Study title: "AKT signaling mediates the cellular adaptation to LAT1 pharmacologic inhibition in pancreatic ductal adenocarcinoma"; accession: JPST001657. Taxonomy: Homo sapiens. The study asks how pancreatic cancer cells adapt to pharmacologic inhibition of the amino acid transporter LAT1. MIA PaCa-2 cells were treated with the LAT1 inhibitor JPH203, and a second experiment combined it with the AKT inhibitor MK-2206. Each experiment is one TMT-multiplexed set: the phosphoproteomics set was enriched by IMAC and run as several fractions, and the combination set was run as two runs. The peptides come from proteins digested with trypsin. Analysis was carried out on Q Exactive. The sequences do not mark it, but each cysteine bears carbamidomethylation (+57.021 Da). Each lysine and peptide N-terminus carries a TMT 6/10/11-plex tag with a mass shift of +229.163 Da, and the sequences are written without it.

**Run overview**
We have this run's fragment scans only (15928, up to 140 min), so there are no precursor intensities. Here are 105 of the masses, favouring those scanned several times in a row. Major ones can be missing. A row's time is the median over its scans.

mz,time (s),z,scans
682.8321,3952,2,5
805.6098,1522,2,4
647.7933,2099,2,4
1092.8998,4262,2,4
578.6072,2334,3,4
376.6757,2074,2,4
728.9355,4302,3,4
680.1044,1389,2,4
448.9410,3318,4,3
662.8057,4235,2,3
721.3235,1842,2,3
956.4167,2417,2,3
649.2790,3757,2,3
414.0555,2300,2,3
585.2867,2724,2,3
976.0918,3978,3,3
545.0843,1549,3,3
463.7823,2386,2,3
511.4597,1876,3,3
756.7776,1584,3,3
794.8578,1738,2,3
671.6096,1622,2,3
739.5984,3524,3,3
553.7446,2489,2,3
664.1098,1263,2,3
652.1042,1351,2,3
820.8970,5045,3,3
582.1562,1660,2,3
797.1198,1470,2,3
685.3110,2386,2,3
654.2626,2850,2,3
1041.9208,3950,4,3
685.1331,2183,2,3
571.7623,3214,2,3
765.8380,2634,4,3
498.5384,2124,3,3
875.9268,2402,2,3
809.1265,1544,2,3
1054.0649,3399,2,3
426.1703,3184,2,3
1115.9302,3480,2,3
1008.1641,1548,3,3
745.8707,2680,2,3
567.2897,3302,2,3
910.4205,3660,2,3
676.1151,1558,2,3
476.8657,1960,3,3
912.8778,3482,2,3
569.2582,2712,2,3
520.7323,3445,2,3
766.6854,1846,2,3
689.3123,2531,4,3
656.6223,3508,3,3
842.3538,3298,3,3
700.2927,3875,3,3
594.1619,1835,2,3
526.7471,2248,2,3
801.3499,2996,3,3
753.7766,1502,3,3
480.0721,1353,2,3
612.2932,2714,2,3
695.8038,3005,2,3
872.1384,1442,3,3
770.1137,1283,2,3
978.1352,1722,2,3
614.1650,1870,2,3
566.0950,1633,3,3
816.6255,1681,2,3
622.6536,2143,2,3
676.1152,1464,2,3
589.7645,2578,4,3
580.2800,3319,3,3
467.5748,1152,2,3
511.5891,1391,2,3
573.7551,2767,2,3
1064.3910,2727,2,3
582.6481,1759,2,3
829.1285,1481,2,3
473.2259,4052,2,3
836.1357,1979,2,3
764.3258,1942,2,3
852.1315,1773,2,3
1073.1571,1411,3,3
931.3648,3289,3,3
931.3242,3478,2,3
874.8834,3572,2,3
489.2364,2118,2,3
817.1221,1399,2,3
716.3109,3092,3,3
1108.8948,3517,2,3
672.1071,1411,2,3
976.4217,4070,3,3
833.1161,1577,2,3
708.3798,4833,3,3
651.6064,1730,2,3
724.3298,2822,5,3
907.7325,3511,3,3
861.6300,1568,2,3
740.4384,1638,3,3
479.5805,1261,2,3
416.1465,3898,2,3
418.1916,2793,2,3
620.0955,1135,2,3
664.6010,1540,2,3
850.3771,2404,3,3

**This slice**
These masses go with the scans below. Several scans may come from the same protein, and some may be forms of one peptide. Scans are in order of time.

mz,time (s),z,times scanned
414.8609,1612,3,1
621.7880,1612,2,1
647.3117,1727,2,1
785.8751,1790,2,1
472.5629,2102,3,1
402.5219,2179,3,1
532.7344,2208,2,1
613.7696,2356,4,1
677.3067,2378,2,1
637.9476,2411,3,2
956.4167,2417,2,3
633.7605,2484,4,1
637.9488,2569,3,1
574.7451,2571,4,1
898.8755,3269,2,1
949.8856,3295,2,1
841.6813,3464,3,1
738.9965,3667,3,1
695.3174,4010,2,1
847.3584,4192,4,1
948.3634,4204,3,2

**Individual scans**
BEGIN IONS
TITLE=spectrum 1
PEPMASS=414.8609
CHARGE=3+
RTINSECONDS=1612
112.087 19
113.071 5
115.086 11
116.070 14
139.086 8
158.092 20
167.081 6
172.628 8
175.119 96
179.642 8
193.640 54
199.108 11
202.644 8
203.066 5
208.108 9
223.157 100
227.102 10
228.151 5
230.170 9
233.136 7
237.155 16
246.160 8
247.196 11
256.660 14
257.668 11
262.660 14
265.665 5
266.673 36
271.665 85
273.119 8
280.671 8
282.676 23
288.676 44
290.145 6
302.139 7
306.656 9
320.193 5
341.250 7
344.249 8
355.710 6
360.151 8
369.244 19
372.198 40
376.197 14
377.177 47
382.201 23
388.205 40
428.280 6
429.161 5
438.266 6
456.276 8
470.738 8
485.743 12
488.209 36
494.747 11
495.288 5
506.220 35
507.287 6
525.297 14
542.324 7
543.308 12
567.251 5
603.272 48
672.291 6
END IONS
Ion assignments:
175.12	y1 +R
290.15	y2 +D
377.18	y3 +S
506.22	y4 +E
603.27	y5 +P
302.14	y5++
193.64	b1++ +R
237.16	b2++ +S
158.09	y1-NH3
273.12	y2-NH3
360.15	y3-NH3
488.21	y4-H2O
672.29	y6-H3PO4
456.28	b2-NH3
228.15	b2-H2O++
542.32	b3-H3PO4
271.67	b3-H3PO4++
320.19	b4-H3PO4++
485.74	b7-H3PO4++
382.20	precursor-H3PO4+++
199.11	PE-CO internal
203.07	SD internal
227.10	PE internal
429.16	PESD internal
112.09	immonium R-NH3
230.17	cleaved tag
Putative peptide: RSS(ph)PESDR (secure, 98%)

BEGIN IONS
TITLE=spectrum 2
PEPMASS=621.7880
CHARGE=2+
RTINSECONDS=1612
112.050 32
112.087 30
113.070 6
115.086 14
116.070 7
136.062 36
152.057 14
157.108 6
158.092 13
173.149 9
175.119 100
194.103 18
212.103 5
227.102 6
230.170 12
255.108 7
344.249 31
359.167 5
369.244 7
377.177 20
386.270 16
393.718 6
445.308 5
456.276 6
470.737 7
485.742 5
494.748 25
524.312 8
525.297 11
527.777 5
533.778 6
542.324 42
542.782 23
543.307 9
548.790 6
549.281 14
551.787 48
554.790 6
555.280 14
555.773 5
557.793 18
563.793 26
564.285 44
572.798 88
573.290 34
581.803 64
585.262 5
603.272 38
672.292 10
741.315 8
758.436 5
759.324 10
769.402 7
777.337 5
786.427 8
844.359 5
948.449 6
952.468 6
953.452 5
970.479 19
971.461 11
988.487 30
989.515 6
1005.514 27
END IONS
The same neutral mass as scan 1, in a different charge state and at about the same time. Shared peaks include scan 1's y1, y3 and y5.
Ion assignments:
175.12	y1 +R
377.18	y3 +SD
603.27	y5 +PE
386.27	b1 +R
157.11	y1-H2O
158.09	y1-NH3
359.17	y3-H2O
585.26	y5-H2O
672.29	y6-H3PO4
759.32	y7-H3PO4
456.28	b2-NH3
542.32	b3-H3PO4
970.48	b7-H3PO4
485.74	b7-H3PO4++
445.31	a2
572.80	precursor-H3PO4++
112.09	immonium R-NH3
230.17	cleaved tag
Putative peptide: RSS(ph)PESDR (uncertain, 60%) or RSSPES(ph)DR (uncertain, 40%)

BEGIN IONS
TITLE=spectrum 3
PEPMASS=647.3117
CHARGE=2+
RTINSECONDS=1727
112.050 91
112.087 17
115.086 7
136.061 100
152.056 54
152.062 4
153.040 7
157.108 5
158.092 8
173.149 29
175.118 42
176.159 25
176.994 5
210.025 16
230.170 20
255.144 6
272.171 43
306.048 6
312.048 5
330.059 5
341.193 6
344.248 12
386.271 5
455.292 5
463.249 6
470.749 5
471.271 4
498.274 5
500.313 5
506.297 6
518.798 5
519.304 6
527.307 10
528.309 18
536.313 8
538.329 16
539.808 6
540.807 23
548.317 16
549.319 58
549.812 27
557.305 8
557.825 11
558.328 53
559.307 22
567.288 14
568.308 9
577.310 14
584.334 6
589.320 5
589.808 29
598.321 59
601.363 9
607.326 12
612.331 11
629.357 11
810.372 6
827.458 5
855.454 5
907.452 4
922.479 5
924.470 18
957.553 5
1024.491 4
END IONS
Ion assignments:
175.12	y1 +R
272.17	y2 +P
386.27	b1 +R
500.31	b2 +N
629.36	b3 +E
855.45	b5 +PE
157.11	y1-H2O
158.09	y1-NH3
255.14	y2-NH3
341.19	y3-H3PO4
567.29	y5-H3PO4
810.37	y7-H3PO4
612.33	b3-NH3
924.47	b6-H3PO4
601.36	a3
827.46	a5
598.32	precursor-H3PO4++
112.09	immonium R-NH3
230.17	cleaved tag
Putative peptide: RNEPES(ph)PR (secure, 99%)

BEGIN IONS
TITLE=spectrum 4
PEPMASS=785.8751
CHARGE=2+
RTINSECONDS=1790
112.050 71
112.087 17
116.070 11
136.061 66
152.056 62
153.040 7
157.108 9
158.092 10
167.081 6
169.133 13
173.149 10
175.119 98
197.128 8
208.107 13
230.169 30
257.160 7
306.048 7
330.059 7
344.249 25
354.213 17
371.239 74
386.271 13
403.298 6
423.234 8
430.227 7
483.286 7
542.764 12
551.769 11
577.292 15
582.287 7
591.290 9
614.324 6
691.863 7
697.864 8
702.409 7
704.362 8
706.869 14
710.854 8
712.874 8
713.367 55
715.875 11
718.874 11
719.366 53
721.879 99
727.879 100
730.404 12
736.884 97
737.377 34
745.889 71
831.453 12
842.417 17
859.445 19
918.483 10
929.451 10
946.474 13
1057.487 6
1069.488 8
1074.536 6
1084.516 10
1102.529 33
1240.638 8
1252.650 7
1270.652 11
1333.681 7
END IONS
Ion assignments:
175.12	y1 +R
371.24	y3 +PV
386.27	b1 +R
730.40	b4 +NTE
859.45	b5 +E
430.23	b5++
946.47	b6 +S
157.11	y1-H2O
158.09	y1-NH3
257.16	y2-NH3
354.21	y3-NH3
614.32	y6-H3PO4
483.29	b2-NH3
842.42	b5-NH3
929.45	b6-NH3
1102.53	b8-H3PO4
551.77	b8-H3PO4++
702.41	a4
831.45	a5
918.48	a6
736.88	precursor-H3PO4++
112.09	immonium R-NH3
230.17	cleaved tag
Putative peptide: RNTEESSS(ph)PVR (probable, 95%)

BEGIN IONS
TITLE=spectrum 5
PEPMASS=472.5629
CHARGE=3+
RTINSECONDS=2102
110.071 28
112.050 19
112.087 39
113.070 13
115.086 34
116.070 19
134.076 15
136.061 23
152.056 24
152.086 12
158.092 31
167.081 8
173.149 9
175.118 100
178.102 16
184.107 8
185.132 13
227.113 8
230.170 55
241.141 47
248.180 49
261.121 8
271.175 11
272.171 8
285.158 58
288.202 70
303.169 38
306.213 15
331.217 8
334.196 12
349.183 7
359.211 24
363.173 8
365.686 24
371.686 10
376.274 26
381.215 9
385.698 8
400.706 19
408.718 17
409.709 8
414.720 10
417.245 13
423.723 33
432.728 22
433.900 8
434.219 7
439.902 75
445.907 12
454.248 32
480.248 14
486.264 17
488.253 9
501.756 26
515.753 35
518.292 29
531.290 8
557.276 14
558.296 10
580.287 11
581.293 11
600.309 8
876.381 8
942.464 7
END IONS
Ion assignments:
175.12	y1 +R
288.20	y2 +I
417.25	y3 +E
518.29	y4 +T
381.22	y6++ +SR
359.21	b1 +E
488.25	b2 +E
158.09	y1-NH3
271.18	y2-NH3
480.25	y8-H3PO4++
557.28	b3-H3PO4
400.71	b5-H3PO4++
515.75	b7-H3PO4++
331.22	a1
439.90	precursor-H3PO4+++
112.09	immonium R-NH3
230.17	cleaved tag
Putative peptide: EES(ph)SRTEIR (probable, 90%) or EESS(ph)RTEIR (outside chance, 5%)

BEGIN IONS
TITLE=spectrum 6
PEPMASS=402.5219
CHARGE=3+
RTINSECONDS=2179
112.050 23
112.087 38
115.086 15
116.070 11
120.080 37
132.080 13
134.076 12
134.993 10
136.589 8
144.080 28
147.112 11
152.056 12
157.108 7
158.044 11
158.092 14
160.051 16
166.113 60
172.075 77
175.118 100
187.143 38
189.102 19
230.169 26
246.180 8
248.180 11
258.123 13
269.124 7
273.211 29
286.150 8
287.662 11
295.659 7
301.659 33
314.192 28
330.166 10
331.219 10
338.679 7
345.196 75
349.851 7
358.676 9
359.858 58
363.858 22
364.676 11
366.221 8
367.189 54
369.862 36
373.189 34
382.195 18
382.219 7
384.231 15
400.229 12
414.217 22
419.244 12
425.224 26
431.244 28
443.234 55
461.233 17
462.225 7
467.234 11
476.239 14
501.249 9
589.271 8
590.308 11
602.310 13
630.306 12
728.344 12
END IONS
Ion assignments:
175.12	y1 +R
331.22	y2 +R
166.11	y2++
345.20	b1 +D
157.11	y1-H2O
158.09	y1-NH3
314.19	y2-NH3
443.23	y3-NH3
590.31	y4-NH3
295.66	y4-NH3++
338.68	y5-H3PO4++
382.20	y6-H3PO4++
414.22	b2-H2O
501.25	b3-H3PO4
467.23	b6-H3PO4++
369.86	precursor-H3PO4+++
112.09	immonium R-NH3
120.08	immonium F
230.17	cleaved tag
Putative peptide: DSS(ph)FERR (uncertain, 60%) or DS(ph)SFERR (outside chance, 35%)

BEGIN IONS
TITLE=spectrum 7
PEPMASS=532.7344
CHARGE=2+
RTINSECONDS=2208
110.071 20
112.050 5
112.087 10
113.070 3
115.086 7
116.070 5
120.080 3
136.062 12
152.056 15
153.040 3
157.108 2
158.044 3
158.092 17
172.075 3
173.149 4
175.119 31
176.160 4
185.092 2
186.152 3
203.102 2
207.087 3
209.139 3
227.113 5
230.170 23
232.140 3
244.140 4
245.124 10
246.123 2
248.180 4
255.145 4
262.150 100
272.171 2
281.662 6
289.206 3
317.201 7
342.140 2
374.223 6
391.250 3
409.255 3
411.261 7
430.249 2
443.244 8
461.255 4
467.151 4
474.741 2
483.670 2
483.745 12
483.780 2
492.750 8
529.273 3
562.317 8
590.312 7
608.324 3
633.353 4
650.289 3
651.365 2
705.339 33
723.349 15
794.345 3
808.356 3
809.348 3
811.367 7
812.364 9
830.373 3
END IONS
Ion assignments:
175.12	y1 +R
262.15	y2 +S
317.20	b1 +S
374.22	b2 +G
157.11	y1-H2O
158.09	y1-NH3
244.14	y2-H2O
245.12	y2-NH3
650.29	y6-H3PO4
443.24	b3-H3PO4
590.31	b4-H3PO4
705.34	b5-H3PO4
289.21	a1
483.75	precursor-H3PO4++
112.09	immonium R-NH3
120.08	immonium F
230.17	cleaved tag
Putative peptide: SGS(ph)FDSR (probable, 95%)

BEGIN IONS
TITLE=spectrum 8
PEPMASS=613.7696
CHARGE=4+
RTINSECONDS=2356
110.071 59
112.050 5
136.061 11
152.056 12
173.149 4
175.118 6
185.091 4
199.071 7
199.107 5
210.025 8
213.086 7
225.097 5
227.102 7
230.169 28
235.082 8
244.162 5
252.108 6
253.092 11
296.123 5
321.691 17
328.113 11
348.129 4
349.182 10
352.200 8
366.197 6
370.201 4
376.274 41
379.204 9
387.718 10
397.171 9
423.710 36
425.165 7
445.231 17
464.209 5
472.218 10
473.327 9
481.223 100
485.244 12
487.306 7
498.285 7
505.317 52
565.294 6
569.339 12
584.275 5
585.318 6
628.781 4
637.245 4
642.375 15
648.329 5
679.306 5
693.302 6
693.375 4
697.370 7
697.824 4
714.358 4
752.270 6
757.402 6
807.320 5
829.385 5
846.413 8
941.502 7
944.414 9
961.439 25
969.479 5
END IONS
Ion assignments:
376.27	y1 +K
505.32	y2 +E
642.38	y3 +H
321.69	y3++
757.40	y4 +D
379.20	y4++
969.48	y6 +PD
485.24	y6++
366.20	b4++
846.41	b5 +D
423.71	b5++
961.44	b6 +D
481.22	b6++
487.31	y2-H2O
370.20	y4-H2O++
584.28	y8-H3PO4++
498.29	b2-NH3
585.32	b3-NH3
714.36	b4-NH3
829.39	b5-NH3
944.41	b6-NH3
472.22	b6-H2O++
628.78	b9-H3PO4++
693.30	b10-H3PO4++
185.09	DP-CO internal
199.11	PE-CO internal
213.09	DP internal
225.10	DH-CO internal
227.10	PE internal
253.09	DH internal
328.11	DDP internal
110.07	immonium H
230.17	cleaved tag
Putative peptide: RESEDDPES(ph)EPDDHEK (secure, 99%)

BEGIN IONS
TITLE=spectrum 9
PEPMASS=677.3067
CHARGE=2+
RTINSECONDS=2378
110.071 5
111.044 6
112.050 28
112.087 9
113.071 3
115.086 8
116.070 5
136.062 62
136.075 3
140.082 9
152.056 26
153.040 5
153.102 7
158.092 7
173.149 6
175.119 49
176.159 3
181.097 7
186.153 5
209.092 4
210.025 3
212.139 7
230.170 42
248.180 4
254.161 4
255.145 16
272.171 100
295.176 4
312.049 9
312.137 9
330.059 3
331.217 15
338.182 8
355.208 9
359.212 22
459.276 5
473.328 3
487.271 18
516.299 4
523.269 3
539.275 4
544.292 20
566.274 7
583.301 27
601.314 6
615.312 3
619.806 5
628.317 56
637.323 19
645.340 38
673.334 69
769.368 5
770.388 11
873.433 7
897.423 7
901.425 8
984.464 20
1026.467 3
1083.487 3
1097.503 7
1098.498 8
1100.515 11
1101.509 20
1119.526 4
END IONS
Ion assignments:
175.12	y1 +R
272.17	y2 +P
359.21	b1 +E
487.27	b2 +Q
544.29	b3 +G
673.33	b4 +E
770.39	b5 +P
901.43	b6 +M
158.09	y1-NH3
254.16	y2-H2O
255.15	y2-NH3
355.21	y3-H3PO4
583.30	y5-H3PO4
769.37	y7-H3PO4
897.42	y8-H3PO4
984.46	b7-H3PO4
331.22	a1
459.28	a2
516.30	a3
645.34	a4
873.43	a6
628.32	precursor-H3PO4++
112.09	immonium R-NH3
230.17	cleaved tag
Putative peptide: EQGEPMT(ph)PR (secure, 99%)

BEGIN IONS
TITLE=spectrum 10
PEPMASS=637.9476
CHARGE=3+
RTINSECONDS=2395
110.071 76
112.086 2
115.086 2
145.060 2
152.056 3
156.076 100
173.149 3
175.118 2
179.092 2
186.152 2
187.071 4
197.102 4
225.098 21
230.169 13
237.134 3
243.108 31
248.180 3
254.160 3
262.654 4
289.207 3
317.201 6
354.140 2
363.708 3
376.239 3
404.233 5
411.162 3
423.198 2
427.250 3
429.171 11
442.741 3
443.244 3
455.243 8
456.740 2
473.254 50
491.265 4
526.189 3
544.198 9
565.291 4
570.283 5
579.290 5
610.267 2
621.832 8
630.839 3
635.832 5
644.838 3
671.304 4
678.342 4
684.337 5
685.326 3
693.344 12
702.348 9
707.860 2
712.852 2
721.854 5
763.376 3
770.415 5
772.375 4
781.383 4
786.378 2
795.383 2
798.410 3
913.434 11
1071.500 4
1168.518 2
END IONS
Ion assignments:
156.08	y1 +H
243.11	y2 +S
429.17	y4 +GE
317.20	b1 +S
404.23	b2 +S
1168.52	b9
225.10	y2-H2O
354.14	y3-H2O
411.16	y4-H2O
526.19	y5-NH3
473.25	b3-H3PO4
363.71	b5-H3PO4++
456.74	b7-H3PO4++
579.29	b10-H3PO4++
635.83	b11-H3PO4++
289.21	a1
376.24	a2
187.07	GE internal
254.16	PR internal
110.07	immonium H
112.09	immonium R-NH3
230.17	cleaved tag
Putative peptide: SSS(ph)PRGEASSLNGESH at M+1 (favoured, 80%) or none of these (outside chance, 20%)

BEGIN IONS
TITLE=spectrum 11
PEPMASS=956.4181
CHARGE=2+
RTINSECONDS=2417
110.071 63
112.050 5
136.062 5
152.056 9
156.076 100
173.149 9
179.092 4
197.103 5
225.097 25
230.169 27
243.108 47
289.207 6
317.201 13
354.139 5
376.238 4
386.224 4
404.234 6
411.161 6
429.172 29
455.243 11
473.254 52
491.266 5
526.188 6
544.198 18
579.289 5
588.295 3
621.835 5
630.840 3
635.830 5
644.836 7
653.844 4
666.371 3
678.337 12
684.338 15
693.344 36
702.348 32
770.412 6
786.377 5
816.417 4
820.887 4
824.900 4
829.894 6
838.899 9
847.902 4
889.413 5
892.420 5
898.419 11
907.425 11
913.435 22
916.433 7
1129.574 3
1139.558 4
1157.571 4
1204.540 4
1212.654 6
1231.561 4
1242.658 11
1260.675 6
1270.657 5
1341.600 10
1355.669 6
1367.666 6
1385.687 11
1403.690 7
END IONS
Ion assignments:
156.08	y1 +H
243.11	y2 +S
429.17	y4 +GE
544.20	y5 +N(deam)
317.20	b1 +S
404.23	b2 +S
491.27	b3 +S
225.10	y2-H2O
354.14	y3-H2O
411.16	y4-H2O
526.19	y5-H2O
386.22	b2-H2O
473.25	b3-H2O
1157.57	b10-H3PO4
579.29	b10-H3PO4++
1270.66	b11-H3PO4
635.83	b11-H3PO4++
1385.69	b12-H3PO4
693.34	b12-H3PO4++
786.38	b14-H3PO4++
829.89	b15-H3PO4++
289.21	a1
376.24	a2
907.43	precursor-H3PO4++
110.07	immonium H
230.17	cleaved tag
Putative peptide: SSSPRGEAS(ph)SLN(deam)GESH (probable, 90%)

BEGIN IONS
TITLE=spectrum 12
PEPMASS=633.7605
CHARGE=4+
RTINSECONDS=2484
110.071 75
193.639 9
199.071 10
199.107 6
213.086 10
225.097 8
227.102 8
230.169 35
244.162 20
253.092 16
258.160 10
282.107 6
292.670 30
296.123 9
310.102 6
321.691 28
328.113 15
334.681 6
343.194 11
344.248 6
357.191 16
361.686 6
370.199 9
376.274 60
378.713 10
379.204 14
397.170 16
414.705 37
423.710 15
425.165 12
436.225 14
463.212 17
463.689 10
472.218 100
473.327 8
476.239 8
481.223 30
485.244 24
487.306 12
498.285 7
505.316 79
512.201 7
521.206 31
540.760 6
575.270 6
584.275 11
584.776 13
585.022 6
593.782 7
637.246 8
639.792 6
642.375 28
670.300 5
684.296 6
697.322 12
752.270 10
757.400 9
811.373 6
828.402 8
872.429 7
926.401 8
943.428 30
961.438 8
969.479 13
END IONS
Relative to scan 8, this peptide measures about 79.96 Da heavier. Shared peaks include scan 8's y1, y2, y3, y3++, y4, y4++, y6 and y6++. Moved by the same mass, divided by the ion's charge: that scan's b5++ to 463.69, b6++ to 521.21.
Ion assignments:
376.27	y1 +K
505.32	y2 +E
642.38	y3 +H
321.69	y3++
757.40	y4 +D
379.20	y4++
872.43	y5 +D
969.48	y6 +P
485.24	y6++
193.64	b1++ +R
258.16	b2++ +E
463.69	b5++ +S(ph)ED
521.21	b6++ +D
487.31	y2-H2O
370.20	y4-H2O++
476.24	y6-H2O++
540.76	y7-H2O++
584.28	y8-H3PO4++
697.32	y10-H3PO4++
498.29	b2-NH3
292.67	b3-H3PO4++
357.19	b4-H3PO4++
397.17	b4-H2O++
828.40	b5-H3PO4
414.71	b5-H3PO4++
943.43	b6-H3PO4
472.22	b6-H3PO4++
512.20	b6-H2O++
199.11	PE-CO internal
213.09	DP internal
225.10	DH-CO internal
227.10	PE internal
253.09	DH internal
328.11	DDP internal
110.07	immonium H
230.17	cleaved tag
584.78	y8-H3PO4++ isotope
Putative peptide: RES(ph)EDDPES(ph)EPDDHEK (secure, 99%)

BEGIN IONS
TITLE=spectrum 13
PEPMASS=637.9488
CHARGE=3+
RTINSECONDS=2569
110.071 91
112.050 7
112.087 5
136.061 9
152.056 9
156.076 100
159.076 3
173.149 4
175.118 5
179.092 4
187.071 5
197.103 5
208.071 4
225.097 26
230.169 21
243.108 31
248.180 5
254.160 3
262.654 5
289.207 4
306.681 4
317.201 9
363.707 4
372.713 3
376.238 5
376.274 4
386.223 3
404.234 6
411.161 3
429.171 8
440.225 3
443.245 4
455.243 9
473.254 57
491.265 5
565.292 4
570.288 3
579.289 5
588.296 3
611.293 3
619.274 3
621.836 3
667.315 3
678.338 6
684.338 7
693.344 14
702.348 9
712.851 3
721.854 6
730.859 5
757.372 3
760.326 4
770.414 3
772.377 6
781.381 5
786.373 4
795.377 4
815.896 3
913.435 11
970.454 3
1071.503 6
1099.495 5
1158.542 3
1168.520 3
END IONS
Same neutral mass as scan 11, in a different charge state, but 3 min later. Shared peaks include scan 11's b1, b2, b3, y1, y2 and y4.
Ion assignments:
156.08	y1 +H
243.11	y2 +S
429.17	y4 +GE
317.20	b1 +S
404.23	b2 +S
491.27	b3 +S
372.71	b5++ +PR
1168.52	b9
225.10	y2-H2O
411.16	y4-H2O
386.22	b2-H2O
473.25	b3-H2O
363.71	b5-H2O++
579.29	b10-H3PO4++
619.27	b10-H2O++
693.34	b12-H3PO4++
721.85	b13-H3PO4++
786.37	b14-H3PO4++
289.21	a1
376.24	a2
159.08	GE-CO internal
187.07	GE internal
254.16	PR internal
440.23	PRGE internal
110.07	immonium H
112.09	immonium R-NH3
230.17	cleaved tag
Putative peptide: SSSPRGEAS(ph)SLN(deam)GESH (probable, 90%)

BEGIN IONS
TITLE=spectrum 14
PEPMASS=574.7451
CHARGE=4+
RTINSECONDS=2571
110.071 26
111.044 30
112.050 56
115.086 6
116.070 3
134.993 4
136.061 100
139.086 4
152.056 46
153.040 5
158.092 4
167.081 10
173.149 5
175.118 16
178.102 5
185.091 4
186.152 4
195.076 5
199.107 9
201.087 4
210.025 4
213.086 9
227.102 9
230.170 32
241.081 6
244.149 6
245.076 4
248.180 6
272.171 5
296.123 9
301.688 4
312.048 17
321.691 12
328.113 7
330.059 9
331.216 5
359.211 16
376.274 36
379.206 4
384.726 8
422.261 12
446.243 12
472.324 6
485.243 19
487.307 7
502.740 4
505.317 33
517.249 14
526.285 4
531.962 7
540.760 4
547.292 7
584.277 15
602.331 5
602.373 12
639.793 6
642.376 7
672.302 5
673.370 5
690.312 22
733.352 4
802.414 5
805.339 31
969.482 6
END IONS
Compared with scan 8, the neutral mass is about 156.10 Da lighter. Shared peaks include scan 8's y1, y2, y3, y3++, y4++, y6 and y6++. Moved by the same mass: scan 8's b5 to 690.31 (b4 here), b6 to 805.34 (b5 here).
Ion assignments:
376.27	y1 +K
505.32	y2 +E
642.38	y3 +H
321.69	y3++
379.21	y4++ +D
969.48	y6 +PD
485.24	y6++
359.21	b1 +E
446.24	b2 +S
690.31	b4 +ED
805.34	b5 +D
487.31	y2-H2O
540.76	y7-H2O++
584.28	y8-H3PO4++
672.30	b4-H2O
331.22	a1
547.29	a3
328.11	DDP internal
110.07	immonium H
230.17	cleaved tag
Putative peptide: ESEDDPES(ph)EPDDHEK (secure, 99%)

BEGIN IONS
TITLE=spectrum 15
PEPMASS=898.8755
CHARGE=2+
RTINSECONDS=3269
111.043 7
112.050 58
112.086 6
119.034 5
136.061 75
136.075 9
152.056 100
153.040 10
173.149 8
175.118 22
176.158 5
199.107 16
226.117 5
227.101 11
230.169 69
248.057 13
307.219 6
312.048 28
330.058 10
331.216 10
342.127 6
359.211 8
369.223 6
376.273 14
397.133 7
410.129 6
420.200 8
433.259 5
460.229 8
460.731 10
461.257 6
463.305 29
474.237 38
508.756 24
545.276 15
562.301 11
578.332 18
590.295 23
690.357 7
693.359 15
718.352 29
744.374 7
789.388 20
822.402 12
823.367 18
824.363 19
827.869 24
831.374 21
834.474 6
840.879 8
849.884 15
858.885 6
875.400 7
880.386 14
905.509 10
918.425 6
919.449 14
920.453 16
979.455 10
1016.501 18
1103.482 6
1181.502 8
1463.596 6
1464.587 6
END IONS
Ion assignments:
175.12	y1 +R
420.20	y3 +NM
359.21	b1 +E
474.24	b2 +D
545.28	b3 +A
823.37	b5 +YD
880.39	b6 +G
979.46	b7 +V
875.40	y8-H3PO4
331.22	a1
112.09	immonium R-NH3
136.08	immonium Y
230.17	cleaved tag
824.36	b5 isotope
Putative peptide: EDAYDGVTS(ph)ENMR at M+1 (uncertain, 60%) or EDAYDGVT(ph)SENMR at M+1 (outside chance, 35%)

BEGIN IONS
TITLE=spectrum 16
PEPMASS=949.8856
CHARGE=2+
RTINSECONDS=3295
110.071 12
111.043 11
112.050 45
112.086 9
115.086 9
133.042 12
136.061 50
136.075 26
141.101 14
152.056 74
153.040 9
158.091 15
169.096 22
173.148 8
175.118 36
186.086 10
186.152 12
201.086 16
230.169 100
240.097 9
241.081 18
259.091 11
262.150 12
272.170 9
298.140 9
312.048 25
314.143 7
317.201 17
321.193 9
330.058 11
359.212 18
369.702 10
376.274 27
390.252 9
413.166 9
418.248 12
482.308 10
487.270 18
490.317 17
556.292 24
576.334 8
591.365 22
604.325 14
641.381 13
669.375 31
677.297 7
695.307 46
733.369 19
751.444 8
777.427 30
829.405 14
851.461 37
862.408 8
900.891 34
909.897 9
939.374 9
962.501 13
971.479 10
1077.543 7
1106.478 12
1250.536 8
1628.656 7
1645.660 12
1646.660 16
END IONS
Ion assignments:
175.12	y1 +R
262.15	y2 +S
317.20	b1 +S
418.25	b2 +T
604.33	b3 +W
733.37	b4 +E
862.41	b5 +E
1106.48	b7 +ED
1250.54	b9 +SG
158.09	y1-NH3
695.31	y7-H3PO4
939.37	y9-H3PO4
390.25	a2
576.33	a3
900.89	precursor-H3PO4++
112.09	immonium R-NH3
136.08	immonium Y
230.17	cleaved tag
Putative peptide: STWEEEDSGYGS(ph)SR (favoured, 70%) or STWEEEDS(ph)GYGSSR (outside chance, 15%) or STWEEEDSGYGSS(ph)R (outside chance, 10%)

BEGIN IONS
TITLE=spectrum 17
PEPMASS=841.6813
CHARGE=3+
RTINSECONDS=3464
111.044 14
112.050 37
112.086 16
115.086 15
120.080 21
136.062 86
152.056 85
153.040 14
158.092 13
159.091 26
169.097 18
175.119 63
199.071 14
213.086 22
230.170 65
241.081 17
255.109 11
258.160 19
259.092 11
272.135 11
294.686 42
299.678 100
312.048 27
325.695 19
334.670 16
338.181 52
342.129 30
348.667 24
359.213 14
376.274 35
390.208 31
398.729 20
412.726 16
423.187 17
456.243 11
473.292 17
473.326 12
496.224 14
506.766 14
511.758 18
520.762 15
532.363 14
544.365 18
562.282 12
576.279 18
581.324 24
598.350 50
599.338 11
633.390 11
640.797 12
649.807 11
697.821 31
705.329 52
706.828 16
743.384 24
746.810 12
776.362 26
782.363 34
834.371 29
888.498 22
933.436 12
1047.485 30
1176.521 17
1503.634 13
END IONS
Ion assignments:
175.12	y1 +R
390.21	y3 +TN
705.33	y5 +WE
834.37	y6 +E
933.44	y7 +V
1047.49	y8 +N
1176.52	y9 +E
359.21	b1 +E
258.16	b2++ +R
348.67	b3++ +T(ph)
158.09	y1-NH3
272.14	y2-NH3
1503.63	y12-H3PO4
598.35	b3-H3PO4
299.68	b3-H3PO4++
412.73	b5-H3PO4++
496.22	b6-H3PO4++
746.81	b10-H3PO4++
112.09	immonium R-NH3
159.09	immonium W
230.17	cleaved tag
Putative peptide: ERT(ph)PES(ph)EEENVEWETNR (secure, 99%)

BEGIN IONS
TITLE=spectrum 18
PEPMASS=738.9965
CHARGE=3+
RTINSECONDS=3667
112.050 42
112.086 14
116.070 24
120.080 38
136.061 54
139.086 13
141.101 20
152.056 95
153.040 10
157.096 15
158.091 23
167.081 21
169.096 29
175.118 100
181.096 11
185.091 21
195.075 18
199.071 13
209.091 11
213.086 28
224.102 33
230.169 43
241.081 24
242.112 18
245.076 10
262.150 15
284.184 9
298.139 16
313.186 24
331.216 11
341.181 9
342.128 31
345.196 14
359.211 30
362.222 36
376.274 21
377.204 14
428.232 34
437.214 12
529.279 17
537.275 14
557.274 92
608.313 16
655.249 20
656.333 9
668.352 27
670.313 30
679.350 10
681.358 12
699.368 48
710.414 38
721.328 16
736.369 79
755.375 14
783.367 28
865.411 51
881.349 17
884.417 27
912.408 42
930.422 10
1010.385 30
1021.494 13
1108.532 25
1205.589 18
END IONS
Ion assignments:
175.12	y1 +R
262.15	y2 +S
537.28	y4 +FQ
608.31	y5 +A
679.35	y6 +A
736.37	y7 +G
865.41	y8 +E
1021.49	y10 +GV
1108.53	y11 +S
1205.59	y12 +P
359.21	b1 +E
655.25	b3 +S(ph)E
881.35	b5 +PE
1010.39	b6 +E
158.09	y1-NH3
428.23	b2-H3PO4
557.27	b3-H3PO4
783.37	b5-H3PO4
912.41	b6-H3PO4
331.22	a1
157.10	GV internal
167.08	PS-H2O internal
185.09	PS internal
224.10	PSG-H2O internal
242.11	PSG internal
341.18	PSGV internal
112.09	immonium R-NH3
120.08	immonium F
230.17	cleaved tag
Putative peptide: ES(ph)EPEEPSGVEGAAFQSR (secure, 99%)

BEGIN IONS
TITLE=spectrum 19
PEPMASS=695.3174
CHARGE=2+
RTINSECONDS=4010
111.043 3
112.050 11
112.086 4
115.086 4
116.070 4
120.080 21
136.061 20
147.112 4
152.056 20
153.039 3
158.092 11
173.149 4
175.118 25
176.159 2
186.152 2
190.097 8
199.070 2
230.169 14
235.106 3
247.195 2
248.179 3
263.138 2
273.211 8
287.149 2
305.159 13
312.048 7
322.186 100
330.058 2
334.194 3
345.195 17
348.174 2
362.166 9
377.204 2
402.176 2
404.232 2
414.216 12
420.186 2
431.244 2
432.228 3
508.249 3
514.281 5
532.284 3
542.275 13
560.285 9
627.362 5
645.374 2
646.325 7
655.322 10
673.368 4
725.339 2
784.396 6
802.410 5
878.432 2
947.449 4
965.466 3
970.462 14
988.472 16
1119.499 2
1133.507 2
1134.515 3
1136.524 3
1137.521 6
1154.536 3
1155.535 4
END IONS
Ion assignments:
175.12	y1 +R
322.19	y2 +F
508.25	y4 +AD
878.43	y7 +QIE
345.20	b1 +D
158.09	y1-NH3
305.16	y2-NH3
420.19	y3-NH3
947.45	y8-H3PO4
414.22	b2-H3PO4
542.28	b3-H3PO4
784.40	b5-H3PO4
970.46	b7-H3PO4
646.33	precursor-H3PO4++
112.09	immonium R-NH3
120.08	immonium F
230.17	cleaved tag
Putative peptide: DS(ph)QIEADFR (secure, 99%)

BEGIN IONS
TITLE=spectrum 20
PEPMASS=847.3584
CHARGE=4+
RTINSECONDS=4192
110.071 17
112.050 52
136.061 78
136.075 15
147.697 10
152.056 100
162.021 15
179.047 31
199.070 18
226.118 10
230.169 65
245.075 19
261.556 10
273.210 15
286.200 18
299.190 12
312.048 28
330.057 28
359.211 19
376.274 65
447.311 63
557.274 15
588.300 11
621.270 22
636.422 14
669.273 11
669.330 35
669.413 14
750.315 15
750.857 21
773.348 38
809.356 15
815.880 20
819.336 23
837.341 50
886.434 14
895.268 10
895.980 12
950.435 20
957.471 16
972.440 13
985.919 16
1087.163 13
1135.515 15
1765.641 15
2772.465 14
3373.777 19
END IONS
Ion assignments:
376.27	y1 +K
447.31	y2 +A
985.92	y13++
359.21	b1 +E
621.27	b3 +M(ox)D
750.32	b4 +E
837.34	b5 +S
950.44	b6 +L
1135.52	b8 +AN
557.27	b3-CH4SO
773.35	b5-CH4SO
819.34	b5-H2O
886.43	b6-CH4SO
957.47	b7-CH4SO
809.36	a5
136.08	immonium Y
230.17	cleaved tag
Putative peptide: EM(ox)DESLANLS(ph)EDEYY(ph)SEEERNAK at M+1 (outside chance, 30%) or EM(ox)DESLANLS(ph)EDEY(ph)YSEEERNAK at M+1 (outside chance, 25%) or EM(ox)DESLANLS(ph)EDEYYS(ph)EEERNAK at M+1 (outside chance, 10%) or EM(ox)DESLANLSEDEY(ph)YS(ph)EEERNAK at M+1 (outside chance, 10%) or none of these (outside chance, 25%)

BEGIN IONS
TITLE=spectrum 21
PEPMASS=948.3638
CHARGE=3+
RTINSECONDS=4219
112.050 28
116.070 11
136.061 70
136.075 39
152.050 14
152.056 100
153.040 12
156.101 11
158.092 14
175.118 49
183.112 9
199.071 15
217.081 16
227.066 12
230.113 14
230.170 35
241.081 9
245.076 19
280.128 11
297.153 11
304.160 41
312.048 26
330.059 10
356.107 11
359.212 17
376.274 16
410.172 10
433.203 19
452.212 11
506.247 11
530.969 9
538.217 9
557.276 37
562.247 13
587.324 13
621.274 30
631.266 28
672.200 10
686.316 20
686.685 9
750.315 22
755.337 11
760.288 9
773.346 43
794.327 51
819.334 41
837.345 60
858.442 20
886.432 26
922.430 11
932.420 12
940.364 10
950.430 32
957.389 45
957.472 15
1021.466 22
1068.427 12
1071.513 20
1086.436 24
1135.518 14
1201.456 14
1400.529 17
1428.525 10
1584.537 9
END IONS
Ion assignments:
175.12	y1 +R
304.16	y2 +E
433.20	y3 +E
562.25	y4 +E
359.21	b1 +E
506.25	b2 +M(ox)
621.27	b3 +D
750.32	b4 +E
837.35	b5 +S
950.43	b6 +L
1021.47	b7 +A
1135.52	b8 +N
158.09	y1-NH3
631.27	y5-H3PO4
794.33	y6-H3PO4
957.39	y7-H3PO4
1086.44	y8-H3PO4
1201.46	y9-H3PO4
557.28	b3-CH4SO
686.32	b4-CH4SO
773.35	b5-CH4SO
819.33	b5-H2O
886.43	b6-CH4SO
932.42	b6-H2O
957.47	b7-CH4SO
1071.51	b8-CH4SO
922.43	a6
199.07	ES-H2O internal
217.08	ES internal
227.07	DE-H2O internal
245.08	DE internal
136.08	immonium Y
230.17	cleaved tag
Putative peptide: EM(ox)DESLANLS(ph)EDEYYS(ph)EEER (secure, 99%)

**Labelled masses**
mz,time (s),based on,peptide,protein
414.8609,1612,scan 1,RSS(ph)PESDR,ZC3H13
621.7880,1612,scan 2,RSS(ph)PESDR (site uncertain),ZC3H13
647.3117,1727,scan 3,RNEPES(ph)PR,DHX38
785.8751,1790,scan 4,RNTEESSS(ph)PVR,ZC3H13
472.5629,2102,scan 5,EES(ph)SRTEIR (site uncertain),ZC3H13
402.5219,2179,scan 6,DSS(ph)FERR (site uncertain),ZC3H13
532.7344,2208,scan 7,SGS(ph)FDSR,ZC3H13
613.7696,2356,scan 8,RESEDDPES(ph)EPDDHEK,GCFC2
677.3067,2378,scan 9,EQGEPMT(ph)PR,DHX38
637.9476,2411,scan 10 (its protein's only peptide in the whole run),SSS(ph)PRGEASSLNGESH at M+1 (uncertain),"YAF2, if the peptide is right (rests on one peptide)"
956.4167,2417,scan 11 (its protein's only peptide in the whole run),SSSPRGEAS(ph)SLN(deam)GESH,YAF2 (rests on one peptide)
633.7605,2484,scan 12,RES(ph)EDDPES(ph)EPDDHEK,GCFC2
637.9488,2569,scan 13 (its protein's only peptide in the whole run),SSSPRGEAS(ph)SLN(deam)GESH,YAF2 (rests on one peptide)
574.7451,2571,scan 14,ESEDDPES(ph)EPDDHEK,GCFC2
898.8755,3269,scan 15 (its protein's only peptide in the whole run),EDAYDGVTS(ph)ENMR at M+1 (site uncertain),TMEM106B (rests on one peptide)
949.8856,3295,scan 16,STWEEEDSGYGS(ph)SR (site uncertain),DHX38
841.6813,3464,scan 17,ERT(ph)PES(ph)EEENVEWETNR,ZC3H13
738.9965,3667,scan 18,ES(ph)EPEEPSGVEGAAFQSR,KDM1A
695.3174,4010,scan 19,DS(ph)QIEADFR,TOP1
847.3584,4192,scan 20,EM(ox)DESLANLS(ph)EDEYY(ph)SEEERNAK at M+1 (only a guess),"KDM1A, if the peptide is right"
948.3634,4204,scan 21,EM(ox)DESLANLS(ph)EDEYYS(ph)EEER,KDM1A

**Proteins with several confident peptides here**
- Scans 1, 2, 4, 5, 6, 7 and 17: 6 peptides of Zinc finger CCCH domain-containing protein 13 (ZC3H13, Q5T200). These scans cover residues 103-113, 132-148, 536-544, 619-625, 1277-1284 and 1290-1296 of its 1668 residues.
- Scans 3, 9 and 16: 3 peptides of Pre-mRNA-splicing factor ATP-dependent RNA helicase PRP16 (DHX38, Q92620). These scans cover residues 194-201, 213-226 and 1211-1219 of its 1227 residues.
- Scans 8, 12 and 14: 2 peptides of Intron Large complex component GCFC2 (GCFC2, P16383). These scans cover residues 172-187 of its 781 residues.
- Scans 18 and 21: 2 peptides of Lysine-specific histone demethylase 1A (KDM1A, O60341). These scans cover residues 122-141 and 165-182 of its 852 residues. Scan 20 may belong here too.